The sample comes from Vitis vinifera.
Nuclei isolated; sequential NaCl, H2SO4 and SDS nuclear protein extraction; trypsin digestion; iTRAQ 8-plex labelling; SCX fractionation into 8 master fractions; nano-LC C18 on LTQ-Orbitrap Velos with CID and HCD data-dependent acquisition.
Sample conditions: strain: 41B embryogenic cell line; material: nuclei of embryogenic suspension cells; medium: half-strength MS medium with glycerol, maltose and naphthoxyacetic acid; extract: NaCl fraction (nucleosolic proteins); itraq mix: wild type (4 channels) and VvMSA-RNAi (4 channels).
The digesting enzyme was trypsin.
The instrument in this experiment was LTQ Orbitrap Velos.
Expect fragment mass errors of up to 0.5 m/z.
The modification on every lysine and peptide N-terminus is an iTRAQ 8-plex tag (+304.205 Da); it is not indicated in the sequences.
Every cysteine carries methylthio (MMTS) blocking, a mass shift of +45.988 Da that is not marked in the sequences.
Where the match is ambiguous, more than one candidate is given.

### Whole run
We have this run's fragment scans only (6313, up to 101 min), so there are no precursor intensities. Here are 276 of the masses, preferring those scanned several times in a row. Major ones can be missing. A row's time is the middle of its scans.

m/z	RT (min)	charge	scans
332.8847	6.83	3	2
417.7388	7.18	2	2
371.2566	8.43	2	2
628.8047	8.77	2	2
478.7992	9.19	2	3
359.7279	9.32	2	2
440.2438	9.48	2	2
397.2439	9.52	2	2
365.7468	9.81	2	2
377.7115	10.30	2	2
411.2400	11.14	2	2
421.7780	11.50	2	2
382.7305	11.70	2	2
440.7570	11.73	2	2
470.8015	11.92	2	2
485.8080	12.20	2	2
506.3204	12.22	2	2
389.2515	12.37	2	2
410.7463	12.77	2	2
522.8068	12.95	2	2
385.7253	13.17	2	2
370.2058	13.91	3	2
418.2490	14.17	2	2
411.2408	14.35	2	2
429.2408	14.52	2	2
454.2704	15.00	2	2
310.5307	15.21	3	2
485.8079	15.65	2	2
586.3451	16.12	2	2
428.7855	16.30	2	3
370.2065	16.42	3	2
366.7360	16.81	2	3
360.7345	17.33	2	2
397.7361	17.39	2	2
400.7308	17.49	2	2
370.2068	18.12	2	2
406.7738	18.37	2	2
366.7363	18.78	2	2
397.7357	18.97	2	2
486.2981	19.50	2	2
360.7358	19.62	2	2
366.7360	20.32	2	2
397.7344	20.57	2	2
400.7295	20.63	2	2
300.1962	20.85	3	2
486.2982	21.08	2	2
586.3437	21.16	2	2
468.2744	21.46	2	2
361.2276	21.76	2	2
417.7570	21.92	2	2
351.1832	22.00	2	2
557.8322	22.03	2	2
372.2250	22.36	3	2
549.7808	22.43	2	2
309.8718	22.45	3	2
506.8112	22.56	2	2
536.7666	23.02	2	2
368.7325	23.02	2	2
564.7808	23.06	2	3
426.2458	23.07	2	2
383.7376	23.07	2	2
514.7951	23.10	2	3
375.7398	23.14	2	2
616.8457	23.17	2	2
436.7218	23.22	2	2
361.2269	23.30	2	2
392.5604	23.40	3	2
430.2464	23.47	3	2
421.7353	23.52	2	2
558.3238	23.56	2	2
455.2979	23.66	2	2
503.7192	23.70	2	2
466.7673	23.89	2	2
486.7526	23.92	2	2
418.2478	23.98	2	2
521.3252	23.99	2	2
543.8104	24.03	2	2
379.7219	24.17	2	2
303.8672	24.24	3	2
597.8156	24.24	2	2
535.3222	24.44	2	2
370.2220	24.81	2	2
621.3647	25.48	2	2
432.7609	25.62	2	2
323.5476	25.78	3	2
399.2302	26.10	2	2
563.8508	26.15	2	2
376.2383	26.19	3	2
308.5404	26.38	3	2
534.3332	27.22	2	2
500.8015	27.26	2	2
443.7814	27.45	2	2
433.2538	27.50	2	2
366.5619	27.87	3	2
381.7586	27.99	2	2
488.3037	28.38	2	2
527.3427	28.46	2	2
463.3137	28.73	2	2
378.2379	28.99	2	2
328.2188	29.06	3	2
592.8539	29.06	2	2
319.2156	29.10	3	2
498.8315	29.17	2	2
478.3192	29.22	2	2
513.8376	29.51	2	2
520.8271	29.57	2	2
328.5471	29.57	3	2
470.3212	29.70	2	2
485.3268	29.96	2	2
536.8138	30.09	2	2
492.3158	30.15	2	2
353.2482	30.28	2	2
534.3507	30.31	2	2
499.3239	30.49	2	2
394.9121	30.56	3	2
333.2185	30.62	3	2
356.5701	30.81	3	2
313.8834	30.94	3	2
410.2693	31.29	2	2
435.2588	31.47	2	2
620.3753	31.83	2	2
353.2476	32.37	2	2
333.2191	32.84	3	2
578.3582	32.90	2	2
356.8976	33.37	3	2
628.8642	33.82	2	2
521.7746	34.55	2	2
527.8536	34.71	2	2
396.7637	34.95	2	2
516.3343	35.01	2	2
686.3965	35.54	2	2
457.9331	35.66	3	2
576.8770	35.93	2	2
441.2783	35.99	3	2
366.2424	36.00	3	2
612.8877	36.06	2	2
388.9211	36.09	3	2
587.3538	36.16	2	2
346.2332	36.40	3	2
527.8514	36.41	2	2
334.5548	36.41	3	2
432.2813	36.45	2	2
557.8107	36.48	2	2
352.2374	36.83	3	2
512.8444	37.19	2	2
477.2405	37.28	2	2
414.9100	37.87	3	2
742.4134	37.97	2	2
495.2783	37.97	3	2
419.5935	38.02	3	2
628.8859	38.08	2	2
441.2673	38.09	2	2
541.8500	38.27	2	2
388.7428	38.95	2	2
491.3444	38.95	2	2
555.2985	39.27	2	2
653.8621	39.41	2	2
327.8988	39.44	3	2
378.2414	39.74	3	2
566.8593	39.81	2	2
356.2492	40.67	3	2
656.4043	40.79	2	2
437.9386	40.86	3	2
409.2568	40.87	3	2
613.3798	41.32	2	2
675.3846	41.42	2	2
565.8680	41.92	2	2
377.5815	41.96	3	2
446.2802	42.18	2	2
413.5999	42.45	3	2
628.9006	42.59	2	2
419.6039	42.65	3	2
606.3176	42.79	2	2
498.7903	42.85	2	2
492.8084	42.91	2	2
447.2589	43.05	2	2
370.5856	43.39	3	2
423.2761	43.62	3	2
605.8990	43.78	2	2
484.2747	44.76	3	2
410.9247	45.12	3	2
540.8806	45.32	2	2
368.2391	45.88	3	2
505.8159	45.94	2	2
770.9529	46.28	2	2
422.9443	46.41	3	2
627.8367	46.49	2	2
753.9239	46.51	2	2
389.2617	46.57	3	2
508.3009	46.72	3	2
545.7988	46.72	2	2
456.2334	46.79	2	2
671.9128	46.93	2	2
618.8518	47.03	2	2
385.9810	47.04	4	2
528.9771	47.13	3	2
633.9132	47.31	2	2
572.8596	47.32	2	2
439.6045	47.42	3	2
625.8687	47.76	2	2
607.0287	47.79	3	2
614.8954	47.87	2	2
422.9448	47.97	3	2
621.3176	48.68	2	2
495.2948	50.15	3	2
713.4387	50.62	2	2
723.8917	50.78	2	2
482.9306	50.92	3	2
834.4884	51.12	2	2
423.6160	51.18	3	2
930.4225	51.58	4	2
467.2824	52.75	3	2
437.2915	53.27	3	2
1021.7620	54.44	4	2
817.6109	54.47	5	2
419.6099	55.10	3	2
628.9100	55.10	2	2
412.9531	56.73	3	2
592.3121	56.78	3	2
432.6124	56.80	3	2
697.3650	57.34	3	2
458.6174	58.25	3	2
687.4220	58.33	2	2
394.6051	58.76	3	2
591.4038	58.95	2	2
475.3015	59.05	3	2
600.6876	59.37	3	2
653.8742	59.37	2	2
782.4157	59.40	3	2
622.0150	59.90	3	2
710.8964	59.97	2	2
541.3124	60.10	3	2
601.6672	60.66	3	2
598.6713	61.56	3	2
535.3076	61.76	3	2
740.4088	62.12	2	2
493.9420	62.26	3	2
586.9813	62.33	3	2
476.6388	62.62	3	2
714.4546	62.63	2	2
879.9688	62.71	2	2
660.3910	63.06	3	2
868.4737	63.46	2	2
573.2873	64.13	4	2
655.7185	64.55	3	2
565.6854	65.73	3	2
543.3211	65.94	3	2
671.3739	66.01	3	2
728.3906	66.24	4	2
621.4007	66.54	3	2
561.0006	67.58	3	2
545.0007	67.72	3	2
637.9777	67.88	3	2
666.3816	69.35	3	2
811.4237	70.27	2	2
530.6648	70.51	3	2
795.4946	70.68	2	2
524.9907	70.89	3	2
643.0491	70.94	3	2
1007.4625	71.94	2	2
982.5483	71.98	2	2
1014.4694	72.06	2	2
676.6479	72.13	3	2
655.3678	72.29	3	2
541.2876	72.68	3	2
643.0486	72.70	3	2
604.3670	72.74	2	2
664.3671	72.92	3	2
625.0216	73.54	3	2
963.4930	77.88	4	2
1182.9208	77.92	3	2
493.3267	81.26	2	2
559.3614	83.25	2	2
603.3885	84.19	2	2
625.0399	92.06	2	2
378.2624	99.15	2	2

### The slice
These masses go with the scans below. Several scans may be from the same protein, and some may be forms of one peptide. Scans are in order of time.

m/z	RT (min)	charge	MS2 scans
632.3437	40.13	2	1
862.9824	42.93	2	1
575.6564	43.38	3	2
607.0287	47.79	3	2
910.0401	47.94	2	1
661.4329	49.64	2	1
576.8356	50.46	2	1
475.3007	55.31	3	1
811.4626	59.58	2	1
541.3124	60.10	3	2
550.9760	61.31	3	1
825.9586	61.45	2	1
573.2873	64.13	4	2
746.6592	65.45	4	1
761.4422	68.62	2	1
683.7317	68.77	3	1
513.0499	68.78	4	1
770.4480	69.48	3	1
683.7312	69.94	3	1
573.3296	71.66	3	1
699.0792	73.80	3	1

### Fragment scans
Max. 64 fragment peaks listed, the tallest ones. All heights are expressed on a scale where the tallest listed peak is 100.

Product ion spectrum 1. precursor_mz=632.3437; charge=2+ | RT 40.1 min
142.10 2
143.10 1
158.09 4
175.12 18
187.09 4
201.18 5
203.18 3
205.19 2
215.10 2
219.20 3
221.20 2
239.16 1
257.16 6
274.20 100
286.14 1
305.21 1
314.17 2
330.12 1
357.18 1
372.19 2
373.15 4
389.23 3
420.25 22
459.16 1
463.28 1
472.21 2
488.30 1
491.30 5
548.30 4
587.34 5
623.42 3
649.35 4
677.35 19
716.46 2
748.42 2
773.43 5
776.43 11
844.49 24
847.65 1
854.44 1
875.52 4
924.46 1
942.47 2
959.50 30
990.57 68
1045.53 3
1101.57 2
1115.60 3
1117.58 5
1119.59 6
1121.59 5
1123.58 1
Leading candidate: DAGEVVDVR
ID confidence: 99%
Other contenders: none in contention
From: RRM domain-containing protein (VIT_01s0011g02180, F6HF46)
Interpreted peaks: 274.20 (y2+), 990.57 (b7+), 844.49 (y8+), 420.25 (b1+), 677.35 (b4+), 175.12 (y1+), 776.43 (b5+), 257.16 (y2-NH3+), 587.34 (y5+), 773.43 (y7+), 491.30 (b2+), 649.35 (a4+), 548.30 (b3+), 875.52 (b6+), 158.09 (y1-NH3+), 389.23 (y3+), 623.42 (precursor-H2O++), 372.19 (y3-NH3+)

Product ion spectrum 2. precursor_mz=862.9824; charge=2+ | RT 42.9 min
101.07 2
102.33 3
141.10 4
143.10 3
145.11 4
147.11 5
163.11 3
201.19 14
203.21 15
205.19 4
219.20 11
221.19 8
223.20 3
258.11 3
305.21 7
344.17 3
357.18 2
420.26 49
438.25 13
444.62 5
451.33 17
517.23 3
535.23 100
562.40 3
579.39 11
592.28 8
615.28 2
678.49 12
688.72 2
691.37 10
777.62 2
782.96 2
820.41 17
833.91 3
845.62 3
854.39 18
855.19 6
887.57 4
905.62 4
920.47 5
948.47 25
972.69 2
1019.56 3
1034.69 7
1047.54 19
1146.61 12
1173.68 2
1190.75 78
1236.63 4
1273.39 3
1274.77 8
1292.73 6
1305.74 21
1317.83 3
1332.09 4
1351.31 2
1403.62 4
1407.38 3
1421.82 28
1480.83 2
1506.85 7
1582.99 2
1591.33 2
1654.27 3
Leading candidate: DN(+0.98)GVEQVVQK
ID confidence: 99%
Other contenders: none in contention
From: RRM domain-containing protein (VIT_01s0011g02180, F6HF46)
Interpreted peaks: 535.23 (b2+), 1190.75 (y8+), 420.26 (b1+), 948.47 (b6+), 1305.74 (y9+), 1047.54 (b7+), 451.33 (y1+), 820.41 (b5+), 1146.61 (b8+), 678.49 (y3+), 579.39 (y2+), 691.37 (b4+), 592.28 (b3+), 1274.77 (b9+), 1034.69 (y6+), 920.47 (a6+), 905.62 (y5+), 887.57 (y5-H2O+), 562.40 (y2-NH3+), 517.23 (b2-H2O+), 1019.56 (a7+), 1173.68 (y8-NH3+), 777.62 (y4+)

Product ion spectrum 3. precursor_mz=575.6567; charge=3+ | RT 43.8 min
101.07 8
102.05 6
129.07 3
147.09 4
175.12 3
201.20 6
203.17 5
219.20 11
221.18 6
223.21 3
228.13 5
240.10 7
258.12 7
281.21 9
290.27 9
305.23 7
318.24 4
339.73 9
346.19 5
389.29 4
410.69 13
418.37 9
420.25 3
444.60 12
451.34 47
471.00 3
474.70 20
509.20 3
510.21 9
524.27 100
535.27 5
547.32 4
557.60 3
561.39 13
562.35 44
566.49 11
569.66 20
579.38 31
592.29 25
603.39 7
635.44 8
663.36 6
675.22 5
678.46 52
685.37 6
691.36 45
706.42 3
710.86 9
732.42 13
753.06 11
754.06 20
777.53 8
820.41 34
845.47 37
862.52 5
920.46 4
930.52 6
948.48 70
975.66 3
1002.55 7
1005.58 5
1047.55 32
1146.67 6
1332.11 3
Same neutral mass as scan 2, at another charge. Shared peaks include scan 2's b5+, b6+, b7+, b8+, y1+, y2+, y3+ and y4+.
Leading candidate: DN(+0.98)GVEQVVQK
ID confidence: 99%
Other contenders: none in contention
From: RRM domain-containing protein (VIT_01s0011g02180, F6HF46)
Interpreted peaks: 524.27 (b7++), 948.48 (b6+), 678.46 (y3+), 451.34 (y1+), 691.36 (b4+), 562.35 (y2-NH3+), 820.41 (b5+), 1047.55 (b7+), 579.38 (y2+), 592.29 (b3+), 569.66 (precursor-H2O+++), 474.70 (b6++), 561.39 (y2-H2O+), 410.69 (b5++), 290.27 (y2++), 339.73 (y3++), 777.53 (y4+), 663.36 (a4+), 930.52 (b6-H2O+), 1146.67 (b8+), 535.27 (b2+), 389.29 (y4++), 420.25 (b1+)

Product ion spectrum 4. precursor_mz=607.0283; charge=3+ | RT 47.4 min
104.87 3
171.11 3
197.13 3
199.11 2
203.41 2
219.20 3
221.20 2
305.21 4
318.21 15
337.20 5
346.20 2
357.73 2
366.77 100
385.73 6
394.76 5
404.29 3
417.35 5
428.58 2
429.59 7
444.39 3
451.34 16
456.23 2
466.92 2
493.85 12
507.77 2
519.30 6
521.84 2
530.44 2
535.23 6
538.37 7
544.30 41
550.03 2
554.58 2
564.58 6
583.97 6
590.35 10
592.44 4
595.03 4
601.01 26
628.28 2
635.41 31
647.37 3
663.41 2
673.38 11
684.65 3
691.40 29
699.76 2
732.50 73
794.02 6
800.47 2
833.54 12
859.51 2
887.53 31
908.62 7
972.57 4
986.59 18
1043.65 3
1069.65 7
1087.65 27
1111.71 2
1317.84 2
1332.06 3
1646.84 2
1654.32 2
Leading candidate: VDATPVVTPPSK
ID confidence: 99%
Other contenders: none in contention
From: RRM domain-containing protein (VIT_01s0011g02180, F6HF46)
Interpreted peaks: 366.77 (y4++), 732.50 (y4+), 544.30 (b8++), 635.41 (y3+), 887.53 (b6+), 691.40 (b4+), 1087.65 (b8+), 601.01 (precursor-H2O+++), 986.59 (b7+), 451.34 (y1+), 318.21 (y3++), 493.85 (b7++), 833.54 (y5+), 673.38 (b4-H2O+), 590.35 (b3+), 1069.65 (b8-H2O+), 538.37 (y2+), 583.97 (b9-H2O++), 535.23 (b8-H2O++), 519.30 (b2+), 394.76 (b5++), 417.35 (y5++), 444.39 (b6++), 404.29 (b1+), 663.41 (a4+), 346.20 (b4++)

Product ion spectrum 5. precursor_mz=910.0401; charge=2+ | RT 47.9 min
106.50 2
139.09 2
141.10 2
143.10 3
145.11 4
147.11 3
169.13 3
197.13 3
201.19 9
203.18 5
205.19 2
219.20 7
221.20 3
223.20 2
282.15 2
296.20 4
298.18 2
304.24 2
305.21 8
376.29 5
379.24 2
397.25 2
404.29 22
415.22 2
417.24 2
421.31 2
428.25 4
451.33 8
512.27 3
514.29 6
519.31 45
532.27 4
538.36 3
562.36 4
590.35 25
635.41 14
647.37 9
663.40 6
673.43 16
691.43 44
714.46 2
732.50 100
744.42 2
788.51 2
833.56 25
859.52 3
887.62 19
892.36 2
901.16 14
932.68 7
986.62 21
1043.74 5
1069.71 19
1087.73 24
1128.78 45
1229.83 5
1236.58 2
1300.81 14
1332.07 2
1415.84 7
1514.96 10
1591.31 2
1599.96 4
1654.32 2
The same neutral mass as scan 4, at another charge. The peaks in common include scan 4's b6+, b7+, b8+, y1+, y2+, y3+, y4+ and y5+.
Leading candidate: VDATPVVTPPSK
ID confidence: 99%
Other contenders: none in contention
From: RRM domain-containing protein (VIT_01s0011g02180, F6HF46)
Interpreted peaks: 732.50 (y4+), 519.31 (b2+), 1128.78 (y8+), 691.43 (b4+), 590.35 (b3+), 833.56 (y5+), 1087.73 (b8+), 404.29 (b1+), 986.62 (b7+), 1069.71 (b8-H2O+), 887.62 (b6+), 673.43 (b4-H2O+), 1300.81 (y10+), 635.41 (y3+), 901.16 (precursor-H2O++), 451.33 (y1+), 1415.84 (y11+), 932.68 (y6+), 663.40 (a4+), 376.29 (a1+), 1229.83 (y9+), 562.36 (a3+), 859.52 (a6+), 538.36 (y2+), 788.51 (b5+), 714.46 (y4-H2O+)

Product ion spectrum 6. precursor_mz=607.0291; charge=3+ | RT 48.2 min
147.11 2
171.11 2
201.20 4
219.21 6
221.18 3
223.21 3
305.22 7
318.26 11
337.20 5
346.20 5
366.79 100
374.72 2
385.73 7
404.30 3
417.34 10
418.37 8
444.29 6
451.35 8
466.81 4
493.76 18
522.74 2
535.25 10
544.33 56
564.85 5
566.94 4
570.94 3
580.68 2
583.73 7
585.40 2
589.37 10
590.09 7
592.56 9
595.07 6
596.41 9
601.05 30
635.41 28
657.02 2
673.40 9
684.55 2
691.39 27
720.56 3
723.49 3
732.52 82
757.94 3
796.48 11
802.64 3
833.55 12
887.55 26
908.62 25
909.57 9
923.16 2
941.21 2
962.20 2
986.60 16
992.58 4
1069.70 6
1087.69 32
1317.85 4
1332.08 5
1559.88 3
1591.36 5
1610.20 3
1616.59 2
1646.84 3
The same neutral mass as scan 5, at another charge and at about the same time. The peaks in common include that scan's b4+, b6+, b7+, b8+, y1+, y3+, y4+ and y5+.
Leading candidate: VDATPVVTPPSK
ID confidence: 99%
Other contenders: none in contention
From: RRM domain-containing protein (VIT_01s0011g02180, F6HF46)
Interpreted peaks: 366.79 (y4++), 732.52 (y4+), 544.33 (b8++), 1087.69 (b8+), 601.05 (precursor-H2O+++), 635.41 (y3+), 691.39 (b4+), 887.55 (b6+), 493.76 (b7++), 986.60 (b7+), 833.55 (y5+), 318.26 (y3++), 535.25 (b8-H2O++), 417.34 (y5++), 673.40 (b4-H2O+), 451.35 (y1+), 444.29 (b6++), 1069.70 (b8-H2O+), 564.85 (y8++), 466.81 (y6++), 404.30 (b1+)

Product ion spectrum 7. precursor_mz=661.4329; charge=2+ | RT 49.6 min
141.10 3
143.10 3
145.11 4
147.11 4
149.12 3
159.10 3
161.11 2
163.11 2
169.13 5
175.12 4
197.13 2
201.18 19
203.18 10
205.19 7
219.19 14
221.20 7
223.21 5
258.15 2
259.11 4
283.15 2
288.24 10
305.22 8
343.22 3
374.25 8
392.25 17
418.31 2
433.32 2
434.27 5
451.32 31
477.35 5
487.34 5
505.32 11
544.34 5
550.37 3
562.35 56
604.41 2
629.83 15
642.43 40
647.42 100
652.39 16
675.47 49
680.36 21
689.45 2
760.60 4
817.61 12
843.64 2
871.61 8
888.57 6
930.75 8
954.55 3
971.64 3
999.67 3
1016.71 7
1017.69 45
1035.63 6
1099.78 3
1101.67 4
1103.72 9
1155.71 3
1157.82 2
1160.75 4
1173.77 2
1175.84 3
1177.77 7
Leading candidate: SLGIPVK
ID confidence: 98%
Other contenders: none in contention
From: Small nuclear ribonucleoprotein Sm D3 (SMD3B_6, A0A438JTA2)
Interpreted peaks: 647.42 (y3+), 562.35 (b3+), 675.47 (b4+), 451.32 (y1+), 392.25 (b1+), 652.39 (precursor-H2O++), 817.61 (y5+), 505.32 (b2+), 871.61 (b6+), 930.75 (y6+), 434.27 (y1-NH3+), 544.34 (b3-H2O+), 477.35 (a2+), 487.34 (b2-H2O+), 760.60 (y4+), 550.37 (y2+), 843.64 (a6+), 433.32 (y1-H2O+)

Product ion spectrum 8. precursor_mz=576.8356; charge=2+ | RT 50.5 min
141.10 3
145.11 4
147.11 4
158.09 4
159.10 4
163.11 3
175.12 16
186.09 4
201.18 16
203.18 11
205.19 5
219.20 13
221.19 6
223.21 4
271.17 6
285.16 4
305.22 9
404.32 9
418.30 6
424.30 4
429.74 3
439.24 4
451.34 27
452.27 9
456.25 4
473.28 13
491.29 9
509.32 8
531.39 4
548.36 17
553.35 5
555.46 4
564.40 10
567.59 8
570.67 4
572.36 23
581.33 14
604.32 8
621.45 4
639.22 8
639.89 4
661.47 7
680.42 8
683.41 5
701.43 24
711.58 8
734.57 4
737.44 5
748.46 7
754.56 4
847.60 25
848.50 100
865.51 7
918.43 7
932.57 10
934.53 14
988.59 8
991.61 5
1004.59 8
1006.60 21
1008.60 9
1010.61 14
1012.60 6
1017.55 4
Leading candidate: FEVGQLR
ID confidence: 90%
Other contenders: none in contention
From: Interactor of constitutive active ROPs 2, chloroplastic (VIT_08s0040g02400, F6HQZ3)
Interpreted peaks: 848.50 (b5-NH3+), 701.43 (y6+), 572.36 (y5+), 175.12 (y1+), 581.33 (b2+), 473.28 (y4+), 452.27 (b1+), 680.42 (b3+), 865.51 (b5+), 271.17 (y2-NH3+), 737.44 (b4+), 553.35 (a2+), 683.41 (y6-H2O+), 158.09 (y1-NH3+), 456.25 (y4-NH3+), 424.30 (a1+)

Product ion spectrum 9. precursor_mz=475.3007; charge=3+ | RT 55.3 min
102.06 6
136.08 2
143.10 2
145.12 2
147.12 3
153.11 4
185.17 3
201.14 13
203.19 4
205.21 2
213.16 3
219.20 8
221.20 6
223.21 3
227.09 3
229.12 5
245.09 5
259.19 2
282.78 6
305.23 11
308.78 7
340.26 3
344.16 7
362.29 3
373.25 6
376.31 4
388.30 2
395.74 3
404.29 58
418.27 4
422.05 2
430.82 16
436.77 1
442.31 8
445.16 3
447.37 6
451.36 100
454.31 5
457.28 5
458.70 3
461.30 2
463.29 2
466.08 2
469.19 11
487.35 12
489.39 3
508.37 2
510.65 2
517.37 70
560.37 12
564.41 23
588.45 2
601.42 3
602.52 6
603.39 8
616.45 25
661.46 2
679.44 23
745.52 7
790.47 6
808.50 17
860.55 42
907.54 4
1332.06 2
Leading candidate: VIVEDLK
ID confidence: 99%
Other contenders: none in contention
From: Interactor of constitutive active ROPs 2, chloroplastic (VIT_08s0040g02400, F6HQZ3)
Interpreted peaks: 451.36 (y1+), 517.37 (b2+), 404.29 (b1+), 860.55 (b5+), 616.45 (b3+), 564.41 (y2+), 679.44 (y3+), 808.50 (y4+), 430.82 (b5++), 487.35 (b6++), 745.52 (b4+), 282.78 (y2++), 790.47 (y4-H2O+), 373.25 (b4++), 454.31 (y5++), 907.54 (y5+), 376.31 (a1+), 489.39 (a2+), 340.26 (y3++), 395.74 (y4-H2O++), 661.46 (y3-H2O+), 588.45 (a3+)

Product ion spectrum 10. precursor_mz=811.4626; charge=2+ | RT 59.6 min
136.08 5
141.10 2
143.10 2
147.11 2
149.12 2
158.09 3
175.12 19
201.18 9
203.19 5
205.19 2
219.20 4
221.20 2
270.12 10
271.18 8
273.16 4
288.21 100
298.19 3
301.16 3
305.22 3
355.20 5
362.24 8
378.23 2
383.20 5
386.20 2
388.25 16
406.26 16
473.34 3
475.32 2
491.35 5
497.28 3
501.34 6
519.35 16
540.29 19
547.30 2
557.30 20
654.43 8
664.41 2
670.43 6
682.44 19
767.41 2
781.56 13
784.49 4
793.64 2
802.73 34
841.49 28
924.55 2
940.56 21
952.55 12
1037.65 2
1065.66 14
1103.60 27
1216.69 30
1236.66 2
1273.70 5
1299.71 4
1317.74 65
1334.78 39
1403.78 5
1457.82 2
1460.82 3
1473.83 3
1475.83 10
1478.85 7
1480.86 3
Leading candidate: TLYVGNLPGDIR
ID confidence: 99%
Other contenders: none in contention
From: RRM domain-containing protein (VITISV_000965, A5BLJ1)
Interpreted peaks: 288.21 (y2+), 1317.74 (b10-NH3+), 1334.78 (b10+), 802.73 (precursor-H2O++), 1216.69 (y11+), 841.49 (y8+), 1103.60 (y10+), 940.56 (y9+), 557.30 (y5+), 175.12 (y1+), 682.44 (b3+), 540.29 (y5-NH3+), 519.35 (b2+), 406.26 (b1+), 1065.66 (b7+), 781.56 (b4+), 952.55 (b6+), 270.12 (y2-H2O+), 654.43 (a3+), 670.43 (y6+), 501.34 (b2-H2O+), 491.35 (a2+), 136.08 (Y immonium), 784.49 (y7+), 158.09 (y1-NH3+), 1037.65 (a7+), 386.20 (y3-NH3+), 767.41 (y7-NH3+), 664.41 (b3-H2O+), 924.55 (a6+), 378.23 (a1+)

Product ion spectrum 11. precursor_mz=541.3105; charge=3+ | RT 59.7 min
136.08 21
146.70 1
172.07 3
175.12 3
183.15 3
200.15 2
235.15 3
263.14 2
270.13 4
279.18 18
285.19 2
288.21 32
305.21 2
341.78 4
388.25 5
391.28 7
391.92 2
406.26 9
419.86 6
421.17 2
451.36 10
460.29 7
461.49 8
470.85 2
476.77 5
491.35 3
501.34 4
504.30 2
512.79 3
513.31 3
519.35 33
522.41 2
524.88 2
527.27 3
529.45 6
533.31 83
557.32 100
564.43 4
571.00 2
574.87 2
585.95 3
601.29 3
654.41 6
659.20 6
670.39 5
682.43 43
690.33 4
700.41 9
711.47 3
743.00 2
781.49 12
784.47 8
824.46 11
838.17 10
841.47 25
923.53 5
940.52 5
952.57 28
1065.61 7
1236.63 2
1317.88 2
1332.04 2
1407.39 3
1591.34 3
Same neutral mass as scan 10, at another charge and at about the same time. Shared peaks include that scan's b7+, y1+, y2+, y5+, y6+, y7+, y8+ and y9+.
Leading candidate: TLYVGNLPGDIR
ID confidence: 99%
Other contenders: none in contention
From: RRM domain-containing protein (VITISV_000965, A5BLJ1)
Interpreted peaks: 557.32 (y5+), 533.31 (b7++), 682.43 (b3+), 519.35 (b2+), 288.21 (y2+), 952.57 (b6+), 841.47 (y8+), 136.08 (Y immonium), 279.18 (y5++), 781.49 (b4+), 824.46 (y8-NH3+), 406.26 (b1+), 784.47 (y7+), 460.29 (y4+), 1065.61 (b7+), 654.41 (a3+), 923.53 (y9-NH3+), 476.77 (b6++), 670.39 (y6+), 940.52 (y9+), 501.34 (b2-H2O+), 601.29 (b9-H2O++), 491.35 (a2+), 175.12 (y1+), 470.85 (y9++)

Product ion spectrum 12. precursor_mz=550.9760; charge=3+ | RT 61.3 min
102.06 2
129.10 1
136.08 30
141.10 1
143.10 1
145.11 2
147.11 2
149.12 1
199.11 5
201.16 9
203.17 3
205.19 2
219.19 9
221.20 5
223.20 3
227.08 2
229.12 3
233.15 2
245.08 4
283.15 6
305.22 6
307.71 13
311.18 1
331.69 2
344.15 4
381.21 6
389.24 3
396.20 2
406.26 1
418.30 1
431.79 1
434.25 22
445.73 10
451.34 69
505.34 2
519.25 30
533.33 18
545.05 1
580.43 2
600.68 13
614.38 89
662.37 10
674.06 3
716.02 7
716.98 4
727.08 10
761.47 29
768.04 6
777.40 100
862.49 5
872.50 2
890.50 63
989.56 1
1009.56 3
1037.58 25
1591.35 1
Leading candidate: EVEDLFYK
ID confidence: 99%
Other contenders: none in contention
From: RRM domain-containing protein (VITISV_000965, A5BLJ1)
Interpreted peaks: 777.40 (b4+), 614.38 (y2+), 451.34 (y1+), 890.50 (b5+), 136.08 (Y immonium), 519.25 (b6++), 761.47 (y3+), 1037.58 (b6+), 434.25 (b1+), 533.33 (b2+), 307.71 (y2++), 600.68 (b7++ or y7-H2O++), 445.73 (b5++), 662.37 (b3+), 381.21 (y3++), 862.49 (a5+), 389.24 (b4++), 1009.56 (a6+), 331.69 (b3++), 989.56 (y5+)

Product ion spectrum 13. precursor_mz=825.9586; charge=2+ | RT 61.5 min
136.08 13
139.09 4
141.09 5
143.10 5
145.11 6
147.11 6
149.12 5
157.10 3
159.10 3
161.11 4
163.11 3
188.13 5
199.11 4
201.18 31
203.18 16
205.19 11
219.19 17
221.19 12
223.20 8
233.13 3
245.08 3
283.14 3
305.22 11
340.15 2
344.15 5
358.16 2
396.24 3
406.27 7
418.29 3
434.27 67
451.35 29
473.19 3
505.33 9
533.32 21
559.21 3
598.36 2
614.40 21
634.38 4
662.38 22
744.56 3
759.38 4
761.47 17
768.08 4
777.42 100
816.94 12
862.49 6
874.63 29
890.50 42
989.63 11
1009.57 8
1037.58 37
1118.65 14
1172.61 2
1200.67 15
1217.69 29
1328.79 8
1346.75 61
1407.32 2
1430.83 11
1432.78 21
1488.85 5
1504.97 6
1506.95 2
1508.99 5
The same neutral mass as scan 12, in a different charge state and at about the same time. The peaks in common include that scan's b3+, b4+, b5+, b6+, y1+, y2+, y3+ and y5+.
Leading candidate: EVEDLFYK
ID confidence: 99%
Other contenders: none in contention
From: RRM domain-containing protein (VITISV_000965, A5BLJ1)
Interpreted peaks: 777.42 (b4+), 434.27 (b1+), 890.50 (b5+), 1037.58 (b6+), 874.63 (y4+), 1217.69 (y7+), 451.35 (y1+), 662.38 (b3+), 533.32 (b2+), 614.40 (y2+), 761.47 (y3+), 1200.67 (b7+), 1118.65 (y6+), 136.08 (Y immonium), 816.94 (precursor-H2O++), 989.63 (y5+), 505.33 (a2+), 1009.57 (a6+), 406.27 (a1+), 862.49 (a5+), 634.38 (a3+), 759.38 (b4-H2O+), 744.56 (y3-NH3+), 1172.61 (a7+)

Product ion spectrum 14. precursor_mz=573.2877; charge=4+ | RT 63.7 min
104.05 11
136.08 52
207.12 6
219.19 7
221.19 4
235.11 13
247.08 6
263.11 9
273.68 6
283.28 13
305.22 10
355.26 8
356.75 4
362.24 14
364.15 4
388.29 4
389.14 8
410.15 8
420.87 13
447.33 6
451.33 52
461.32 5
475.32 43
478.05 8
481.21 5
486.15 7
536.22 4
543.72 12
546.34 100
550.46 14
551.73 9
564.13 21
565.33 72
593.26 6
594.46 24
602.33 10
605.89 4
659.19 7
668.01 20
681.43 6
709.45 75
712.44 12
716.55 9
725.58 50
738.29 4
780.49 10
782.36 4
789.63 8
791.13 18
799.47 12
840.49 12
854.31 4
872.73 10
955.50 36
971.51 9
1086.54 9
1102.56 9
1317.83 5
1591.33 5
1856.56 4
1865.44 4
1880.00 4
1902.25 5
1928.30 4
Leading candidate: GIAYMDFTDGDSFNK selected as M+1
ID confidence: 99%
Other contenders: none in contention
From: RRM domain-containing protein (VIT_01s0011g02180, F6HF46)
Interpreted peaks: 546.34 (b3+), 709.45 (b4+), 565.33 (y2+), 451.33 (y1+), 136.08 (Y immonium), 725.58 (y10++), 475.32 (b2+), 955.50 (b6+), 594.46 (y8++), 668.01 (y9++), 791.13 (y11++), 362.24 (b1+), 420.87 (b5++), 283.28 (y2++), 712.44 (y3+), 840.49 (b5+), 543.72 (y7++), 799.47 (y4+), 104.05 (M immonium), 872.73 (y12++), 780.49 (b12-H2O++), 602.33 (b8++), 716.55 (y10-H2O++), 971.51 (y6+), 1102.56 (b7+), 551.73 (b7++), 1086.54 (y7+), 789.63 (b12++), 355.26 (b4++), 486.15 (y6++), 273.68 (b3++), 447.33 (a2+), 593.26 (b8-H2O++), 681.43 (a4+), 356.75 (y3++)

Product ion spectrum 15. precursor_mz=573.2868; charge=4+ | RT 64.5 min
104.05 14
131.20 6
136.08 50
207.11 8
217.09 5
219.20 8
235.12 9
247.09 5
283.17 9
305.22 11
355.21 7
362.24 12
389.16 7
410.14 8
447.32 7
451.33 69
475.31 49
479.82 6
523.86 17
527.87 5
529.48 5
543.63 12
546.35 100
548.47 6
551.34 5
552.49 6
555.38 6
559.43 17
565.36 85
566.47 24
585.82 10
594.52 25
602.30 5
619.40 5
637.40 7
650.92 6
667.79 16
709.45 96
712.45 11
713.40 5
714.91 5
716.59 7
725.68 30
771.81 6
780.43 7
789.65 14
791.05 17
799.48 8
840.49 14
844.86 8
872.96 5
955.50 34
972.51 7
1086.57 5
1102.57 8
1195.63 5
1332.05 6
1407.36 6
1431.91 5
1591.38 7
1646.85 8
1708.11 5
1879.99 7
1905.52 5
Leading candidate: GIAYMDFTDGDSFNK selected as M+1
ID confidence: 99%
Other contenders: none in contention
From: RRM domain-containing protein (VIT_01s0011g02180, F6HF46)
Interpreted peaks: 546.35 (b3+), 709.45 (b4+), 565.36 (y2+), 451.33 (y1+), 136.08 (Y immonium), 475.31 (b2+), 955.50 (b6+), 725.68 (y10++), 594.52 (y8++), 566.47 (y2+ isotope), 791.05 (y11++), 667.79 (y9++), 789.65 (b12++), 104.05 (M immonium), 840.49 (b5+), 543.63 (y7++), 362.24 (b1+), 712.45 (y3+), 283.17 (y2++), 1102.57 (b7+), 799.48 (y4+), 447.32 (a2+), 355.21 (b4++), 780.43 (b12-H2O++), 716.59 (y10-H2O++), 650.92 (b9-H2O++), 1086.57 (y7+), 713.40 (y3+ isotope), 602.30 (b8++)

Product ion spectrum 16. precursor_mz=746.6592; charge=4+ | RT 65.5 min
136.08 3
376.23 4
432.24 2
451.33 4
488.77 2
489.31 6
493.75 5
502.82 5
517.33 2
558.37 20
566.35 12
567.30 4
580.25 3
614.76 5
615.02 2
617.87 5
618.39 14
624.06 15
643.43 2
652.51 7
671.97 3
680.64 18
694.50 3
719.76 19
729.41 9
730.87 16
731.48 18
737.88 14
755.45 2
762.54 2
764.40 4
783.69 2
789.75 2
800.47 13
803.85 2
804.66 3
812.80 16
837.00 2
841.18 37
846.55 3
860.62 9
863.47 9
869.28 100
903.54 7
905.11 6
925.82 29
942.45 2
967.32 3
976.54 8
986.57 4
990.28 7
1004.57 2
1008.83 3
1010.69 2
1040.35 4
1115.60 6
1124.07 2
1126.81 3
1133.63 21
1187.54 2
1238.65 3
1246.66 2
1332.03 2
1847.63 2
Leading candidate: ALELN(+0.98)GTELGGYTLNVEEAKPR
ID confidence: 98%
Other contenders: none in contention
From: RRM domain-containing protein (VIT_01s0011g02180, F6HF46)
Interpreted peaks: 869.28 (b14++ or y13++), 841.18 (y12++), 1133.63 (b8+), 731.48 (b4+), 680.64 (y9++ or b11++), 730.87 (y10++), 812.80 (y11++ or b13++), 624.06 (y8++ or b9++), 618.39 (b3+), 860.62 (b14-H2O++ or y13-H2O++), 903.54 (b6+), 489.31 (b2+), 617.87 (y14+++), 502.82 (b7++), 376.23 (b1+), 986.57 (b7-H2O+), 694.50 (y16+++), 671.97 (b11-H2O++), 136.08 (Y immonium), 846.55 (b5+), 1004.57 (b7+), 762.54 (b12++)

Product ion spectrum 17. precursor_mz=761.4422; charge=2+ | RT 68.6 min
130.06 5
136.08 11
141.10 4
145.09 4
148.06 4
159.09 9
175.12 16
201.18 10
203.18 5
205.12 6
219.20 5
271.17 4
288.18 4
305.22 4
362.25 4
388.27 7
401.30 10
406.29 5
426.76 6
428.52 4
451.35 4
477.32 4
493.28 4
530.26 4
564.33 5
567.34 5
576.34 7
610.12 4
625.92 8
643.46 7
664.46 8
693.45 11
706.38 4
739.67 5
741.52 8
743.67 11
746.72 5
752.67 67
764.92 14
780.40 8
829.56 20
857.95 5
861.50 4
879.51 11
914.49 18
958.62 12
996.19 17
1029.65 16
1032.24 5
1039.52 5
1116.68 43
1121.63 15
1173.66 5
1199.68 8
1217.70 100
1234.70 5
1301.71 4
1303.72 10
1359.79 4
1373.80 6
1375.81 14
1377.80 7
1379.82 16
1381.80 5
Leading candidate: TSAESVLEILR
ID confidence: 99%
Other contenders: none in contention
From: Rho termination factor-like N-terminal domain-containing protein (VitviT2T_015233, A0ABY9CM48)
Interpreted peaks: 1217.70 (b9-NH3+), 752.67 (precursor-H2O++), 1116.68 (y10+), 829.56 (y7+), 1029.65 (y9+), 175.12 (y1+), 1121.63 (b8+), 958.62 (y8+), 693.45 (b4+), 879.51 (b6+), 401.30 (y3+), 780.40 (b5+), 643.46 (y5+), 406.29 (b1+), 1234.70 (b9+), 564.33 (b3+), 530.26 (y4+), 493.28 (b2+), 271.17 (y2-NH3+), 288.18 (y2+), 861.50 (b6-H2O+)

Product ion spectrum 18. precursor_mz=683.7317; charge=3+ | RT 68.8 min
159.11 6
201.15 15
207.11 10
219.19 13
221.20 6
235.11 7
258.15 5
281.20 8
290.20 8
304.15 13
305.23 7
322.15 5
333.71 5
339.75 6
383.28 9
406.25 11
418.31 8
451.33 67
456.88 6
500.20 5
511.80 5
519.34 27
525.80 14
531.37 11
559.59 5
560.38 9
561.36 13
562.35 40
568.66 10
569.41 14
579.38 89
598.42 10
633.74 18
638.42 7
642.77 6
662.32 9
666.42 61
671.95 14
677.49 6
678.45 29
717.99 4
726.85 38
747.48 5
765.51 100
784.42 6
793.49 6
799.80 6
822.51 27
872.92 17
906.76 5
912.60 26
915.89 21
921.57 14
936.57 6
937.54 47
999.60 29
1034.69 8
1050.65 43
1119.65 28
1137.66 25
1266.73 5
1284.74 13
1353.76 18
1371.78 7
Leading candidate: TLFVGN(+0.98)LSFSVQK
ID confidence: 99%
Other contenders: none in contention
From: RRM domain-containing protein (VIT_01s0011g02180, F6HF46)
Interpreted peaks: 765.51 (y4+ or b4+), 579.38 (y2+), 451.33 (y1+), 666.42 (b3+), 937.54 (b6+), 1050.65 (b7+), 562.35 (y2-NH3+), 726.85 (b11-H2O++), 999.60 (y6+), 678.45 (y3+), 1119.65 (b8-H2O+), 519.34 (b2+), 822.51 (b5+ or y12++), 912.60 (y5+), 1137.66 (b8+), 1353.76 (b10-H2O+), 569.41 (b8++), 525.80 (b7++), 1284.74 (y9+ or b9+), 561.36 (y2-H2O+), 406.25 (b1+), 383.28 (y4++ or b4++), 560.38 (b8-H2O++), 290.20 (y2++), 1371.78 (b10+), 638.42 (a3+), 339.75 (y3++), 456.88 (y5++), 500.20 (y6++), 333.71 (b3++)

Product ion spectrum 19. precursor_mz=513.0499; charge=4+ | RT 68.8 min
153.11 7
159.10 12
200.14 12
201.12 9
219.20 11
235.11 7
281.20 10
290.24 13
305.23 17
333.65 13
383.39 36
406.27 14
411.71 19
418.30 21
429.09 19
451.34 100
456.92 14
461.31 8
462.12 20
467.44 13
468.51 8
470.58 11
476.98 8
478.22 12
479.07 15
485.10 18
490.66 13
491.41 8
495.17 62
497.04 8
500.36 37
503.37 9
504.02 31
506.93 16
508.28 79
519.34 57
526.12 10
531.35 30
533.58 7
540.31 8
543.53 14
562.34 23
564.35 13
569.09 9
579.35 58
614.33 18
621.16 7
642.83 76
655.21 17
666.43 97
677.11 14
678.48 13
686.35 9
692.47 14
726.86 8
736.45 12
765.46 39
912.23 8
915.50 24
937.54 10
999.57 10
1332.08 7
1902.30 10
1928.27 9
Same neutral mass as scan 18, in a different charge state and at about the same time. Shared peaks include that scan's b7++, y1+, y2+, y2++, y3+, y5++, y6+ and y6++.
Leading candidate: TLFVGN(+0.98)LSFSVQK
ID confidence: 90%
Other contenders: none in contention
From: RRM domain-containing protein (VIT_01s0011g02180, F6HF46)
Interpreted peaks: 451.34 (y1+), 666.43 (b3+), 508.28 (precursor-H2O++++), 642.83 (y9++ or b9++), 579.35 (y2+), 519.34 (b2+), 765.46 (y4+ or b4+), 500.36 (y6++), 383.39 (y4++ or b4++), 562.34 (y2-NH3+), 411.71 (b5++), 614.33 (y8++), 692.47 (y10++), 456.92 (y5++), 406.27 (b1+), 290.24 (y2++), 678.48 (y3+), 999.57 (y6+), 526.12 (b7++), 937.54 (b6+), 686.35 (b10++), 726.86 (b11-H2O++)

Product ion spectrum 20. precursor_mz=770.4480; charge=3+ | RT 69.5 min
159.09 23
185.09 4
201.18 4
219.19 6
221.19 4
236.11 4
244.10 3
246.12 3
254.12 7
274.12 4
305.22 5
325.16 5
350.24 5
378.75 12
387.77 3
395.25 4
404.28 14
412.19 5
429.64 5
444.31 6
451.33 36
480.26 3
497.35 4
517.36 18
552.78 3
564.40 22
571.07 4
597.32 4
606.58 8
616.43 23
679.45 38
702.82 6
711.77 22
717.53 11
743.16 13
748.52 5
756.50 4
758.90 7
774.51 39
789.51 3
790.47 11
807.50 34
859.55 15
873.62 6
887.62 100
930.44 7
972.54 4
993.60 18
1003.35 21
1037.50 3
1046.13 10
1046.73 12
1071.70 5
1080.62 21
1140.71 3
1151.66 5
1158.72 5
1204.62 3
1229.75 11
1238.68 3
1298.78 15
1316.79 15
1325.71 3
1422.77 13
Leading candidate: VLVTGLPSSASWQDLK
ID confidence: 99%
Other contenders: none in contention
From: RRM domain-containing protein (VITISV_000965, A5BLJ1)
Interpreted peaks: 887.62 (b6+), 774.51 (b5+), 679.45 (y3+), 451.33 (y1+), 807.50 (y4+), 159.09 (W immonium), 616.43 (b3+), 564.40 (y2+), 711.77 (y10++), 1080.62 (y6+), 993.60 (y5+), 517.36 (b2+), 859.55 (a6+), 1298.78 (b11-H2O+), 1316.79 (b11+), 404.28 (b1+), 743.16 (b12-H2O++), 1422.77 (y10+), 717.53 (b4+), 790.47 (y4-NH3+), 1229.75 (b10+), 606.58 (b10-H2O++), 873.62 (b14++), 1151.66 (y7+), 1071.70 (b8+), 1158.72 (b9+), 756.50 (b5-H2O+), 497.35 (y5++), 1325.71 (y9+), 1140.71 (b9-H2O+), 1238.68 (y8+), 789.51 (y4-H2O+)

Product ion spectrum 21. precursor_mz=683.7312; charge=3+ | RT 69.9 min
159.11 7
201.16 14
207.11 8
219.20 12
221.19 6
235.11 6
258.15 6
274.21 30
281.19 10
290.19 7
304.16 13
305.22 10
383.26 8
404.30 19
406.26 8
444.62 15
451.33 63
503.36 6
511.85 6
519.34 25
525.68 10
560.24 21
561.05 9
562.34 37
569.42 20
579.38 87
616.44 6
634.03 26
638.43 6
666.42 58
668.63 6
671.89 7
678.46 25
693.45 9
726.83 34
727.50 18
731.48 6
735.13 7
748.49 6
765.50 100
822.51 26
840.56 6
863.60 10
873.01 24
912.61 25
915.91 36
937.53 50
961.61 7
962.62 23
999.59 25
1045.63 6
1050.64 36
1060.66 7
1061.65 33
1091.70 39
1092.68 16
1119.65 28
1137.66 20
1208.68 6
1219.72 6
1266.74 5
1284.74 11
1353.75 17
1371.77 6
Same neutral mass as scan 19, at another charge. Shared peaks include scan 19's b3+, b6+, b7++, y1+, y2+, y2++, y3+ and y6+.
Leading candidate: TLFVGN(+0.98)LSFSVQK
ID confidence: 99%
Other contenders: none in contention
From: RRM domain-containing protein (VIT_01s0011g02180, F6HF46)
Interpreted peaks: 765.50 (y4+ or b4+), 579.38 (y2+), 451.33 (y1+), 666.42 (b3+), 937.53 (b6+), 562.34 (y2-NH3+), 1050.64 (b7+), 726.83 (b11-H2O++), 1119.65 (b8-H2O+), 822.51 (b5+ or y12++), 634.03 (b9-H2O++ or y9-H2O++), 678.46 (y3+), 912.61 (y5+), 519.34 (b2+), 999.59 (y6+), 560.24 (b8-H2O++), 1137.66 (b8+), 569.42 (b8++), 1353.75 (b10-H2O+), 1284.74 (y9+ or b9+), 525.68 (b7++), 406.26 (b1+), 290.19 (y2++), 1371.77 (b10+), 638.43 (a3+)

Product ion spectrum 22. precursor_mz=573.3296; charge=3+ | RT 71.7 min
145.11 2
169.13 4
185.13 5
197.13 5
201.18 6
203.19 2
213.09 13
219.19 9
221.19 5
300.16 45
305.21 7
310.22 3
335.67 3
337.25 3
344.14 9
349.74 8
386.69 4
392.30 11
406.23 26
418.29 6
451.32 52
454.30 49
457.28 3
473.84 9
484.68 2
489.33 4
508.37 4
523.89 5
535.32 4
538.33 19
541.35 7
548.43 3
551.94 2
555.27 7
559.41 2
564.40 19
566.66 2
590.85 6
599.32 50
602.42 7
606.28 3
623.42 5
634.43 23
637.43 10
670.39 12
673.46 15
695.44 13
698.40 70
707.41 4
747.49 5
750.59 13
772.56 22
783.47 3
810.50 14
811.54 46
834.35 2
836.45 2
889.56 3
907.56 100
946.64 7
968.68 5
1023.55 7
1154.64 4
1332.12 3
Leading candidate: FM(+15.99)VIPDMLK
ID confidence: 99%
Other contenders: none in contention
From: Small nuclear ribonucleoprotein Sm D3 (SMD3B_6, A0A438JTA2)
Interpreted peaks: 907.56 (y5+), 698.40 (b3+), 451.32 (y1+), 599.32 (b2+), 454.30 (y5++), 811.54 (b4+), 300.16 (b2++), 406.23 (b4++ or y4++), 564.40 (y2+), 810.50 (y4+), 695.44 (y3+), 670.39 (a3+), 349.74 (b3++), 1023.55 (b6+), 1154.64 (b7+), 889.56 (y5-H2O+)

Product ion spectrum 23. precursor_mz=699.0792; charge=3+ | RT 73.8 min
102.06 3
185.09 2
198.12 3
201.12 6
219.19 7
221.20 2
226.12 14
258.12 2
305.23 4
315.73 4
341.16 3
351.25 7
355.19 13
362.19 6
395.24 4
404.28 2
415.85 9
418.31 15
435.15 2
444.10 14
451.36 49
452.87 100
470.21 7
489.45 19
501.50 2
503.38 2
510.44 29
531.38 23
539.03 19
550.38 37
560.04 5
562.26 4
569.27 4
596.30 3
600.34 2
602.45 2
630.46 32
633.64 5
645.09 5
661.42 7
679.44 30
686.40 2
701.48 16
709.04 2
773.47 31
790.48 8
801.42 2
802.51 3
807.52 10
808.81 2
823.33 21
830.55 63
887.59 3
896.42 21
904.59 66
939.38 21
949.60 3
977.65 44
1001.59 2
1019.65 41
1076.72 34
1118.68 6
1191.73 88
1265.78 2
Leading candidate: LLVAEFVDPQEVK
ID confidence: 99%
Other contenders: none in contention
From: Apoptotic chromatin condensation inducer in the nucleus (ACIN1_0, A0A438KIW6)
Interpreted peaks: 452.87 (y5++), 1191.73 (b8+), 904.59 (y5+), 830.55 (b5+), 451.36 (y1+), 977.65 (b6+), 1019.65 (y6+), 550.38 (y2+), 1076.72 (b7+), 630.46 (b3+), 773.47 (b11++), 679.44 (y3+), 510.44 (y6++), 531.38 (b2+), 823.33 (b12++), 489.45 (b6++), 539.03 (b7++), 701.48 (b4+), 418.31 (b1+), 226.12 (y1++), 807.52 (y4+), 415.85 (b5++), 790.48 (y4-NH3+), 351.25 (b4++), 661.42 (y3-H2O+), 1118.68 (y7+), 560.04 (y7++), 633.64 (y8++), 645.09 (b9++), 315.73 (b3++), 596.30 (b8++), 887.59 (y5-NH3+), 802.51 (a5+), 501.50 (y6-H2O++), 602.45 (a3+), 1265.78 (y8+), 503.38 (a2+)

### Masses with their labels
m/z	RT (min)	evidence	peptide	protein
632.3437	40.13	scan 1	DAGEVVDVR	RRM domain-containing protein (F6HF46)
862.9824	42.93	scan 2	DN(+0.98)GVEQVVQK	RRM domain-containing protein (F6HF46)
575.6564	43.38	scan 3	DN(+0.98)GVEQVVQK	RRM domain-containing protein (F6HF46)
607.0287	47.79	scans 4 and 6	VDATPVVTPPSK	RRM domain-containing protein (F6HF46)
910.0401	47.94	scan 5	VDATPVVTPPSK	RRM domain-containing protein (F6HF46)
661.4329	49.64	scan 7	SLGIPVK	Small nuclear ribonucleoprotein Sm D3 (A0A438JTA2)
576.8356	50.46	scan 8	FEVGQLR	Interactor of constitutive active ROPs 2, chloroplastic (F6HQZ3)
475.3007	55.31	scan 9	VIVEDLK	Interactor of constitutive active ROPs 2, chloroplastic (F6HQZ3)
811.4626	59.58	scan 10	TLYVGNLPGDIR	RRM domain-containing protein (A5BLJ1)
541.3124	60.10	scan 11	TLYVGNLPGDIR	RRM domain-containing protein (A5BLJ1)
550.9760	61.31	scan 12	EVEDLFYK	RRM domain-containing protein (A5BLJ1)
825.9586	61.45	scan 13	EVEDLFYK	RRM domain-containing protein (A5BLJ1)
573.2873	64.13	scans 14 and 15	GIAYMDFTDGDSFNK selected as M+1	RRM domain-containing protein (F6HF46)
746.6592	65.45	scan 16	ALELN(+0.98)GTELGGYTLNVEEAKPR	RRM domain-containing protein (F6HF46)
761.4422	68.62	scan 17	TSAESVLEILR	Rho termination factor-like N-terminal domain-containing protein (A0ABY9CM48)
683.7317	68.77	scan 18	TLFVGN(+0.98)LSFSVQK	RRM domain-containing protein (F6HF46)
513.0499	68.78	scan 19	TLFVGN(+0.98)LSFSVQK	RRM domain-containing protein (F6HF46)
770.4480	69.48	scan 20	VLVTGLPSSASWQDLK	RRM domain-containing protein (A5BLJ1)
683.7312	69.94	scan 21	TLFVGN(+0.98)LSFSVQK	RRM domain-containing protein (F6HF46)
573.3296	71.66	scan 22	FM(+15.99)VIPDMLK	Small nuclear ribonucleoprotein Sm D3 (A0A438JTA2)
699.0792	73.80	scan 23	LLVAEFVDPQEVK	Apoptotic chromatin condensation inducer in the nucleus (A0A438KIW6)

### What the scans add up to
- Scans 1, 2, 3, 4, 5, 6, 14, 15, 16, 18, 19 and 21: 6 peptides of RRM domain-containing protein (VIT_01s0011g02180, F6HF46). These scans cover residues 12-23, 48-57, 449-461, 470-478 and 593-629 of its 710 residues.
- Scans 7 and 22: 2 peptides of Small nuclear ribonucleoprotein Sm D3 (SMD3B_6, A0A438JTA2). These scans cover residues 4-10 and 72-80 of its 152 residues.
- Scans 8 and 9: 2 peptides of Interactor of constitutive active ROPs 2, chloroplastic (VIT_08s0040g02400, F6HQZ3). These scans cover residues 456-462 and 513-519 of its 741 residues.
- Scans 10, 11, 12, 13 and 20: 3 peptides of RRM domain-containing protein (VITISV_000965, A5BLJ1). These scans cover residues 8-19, 22-29 and 113-128 of its 720 residues.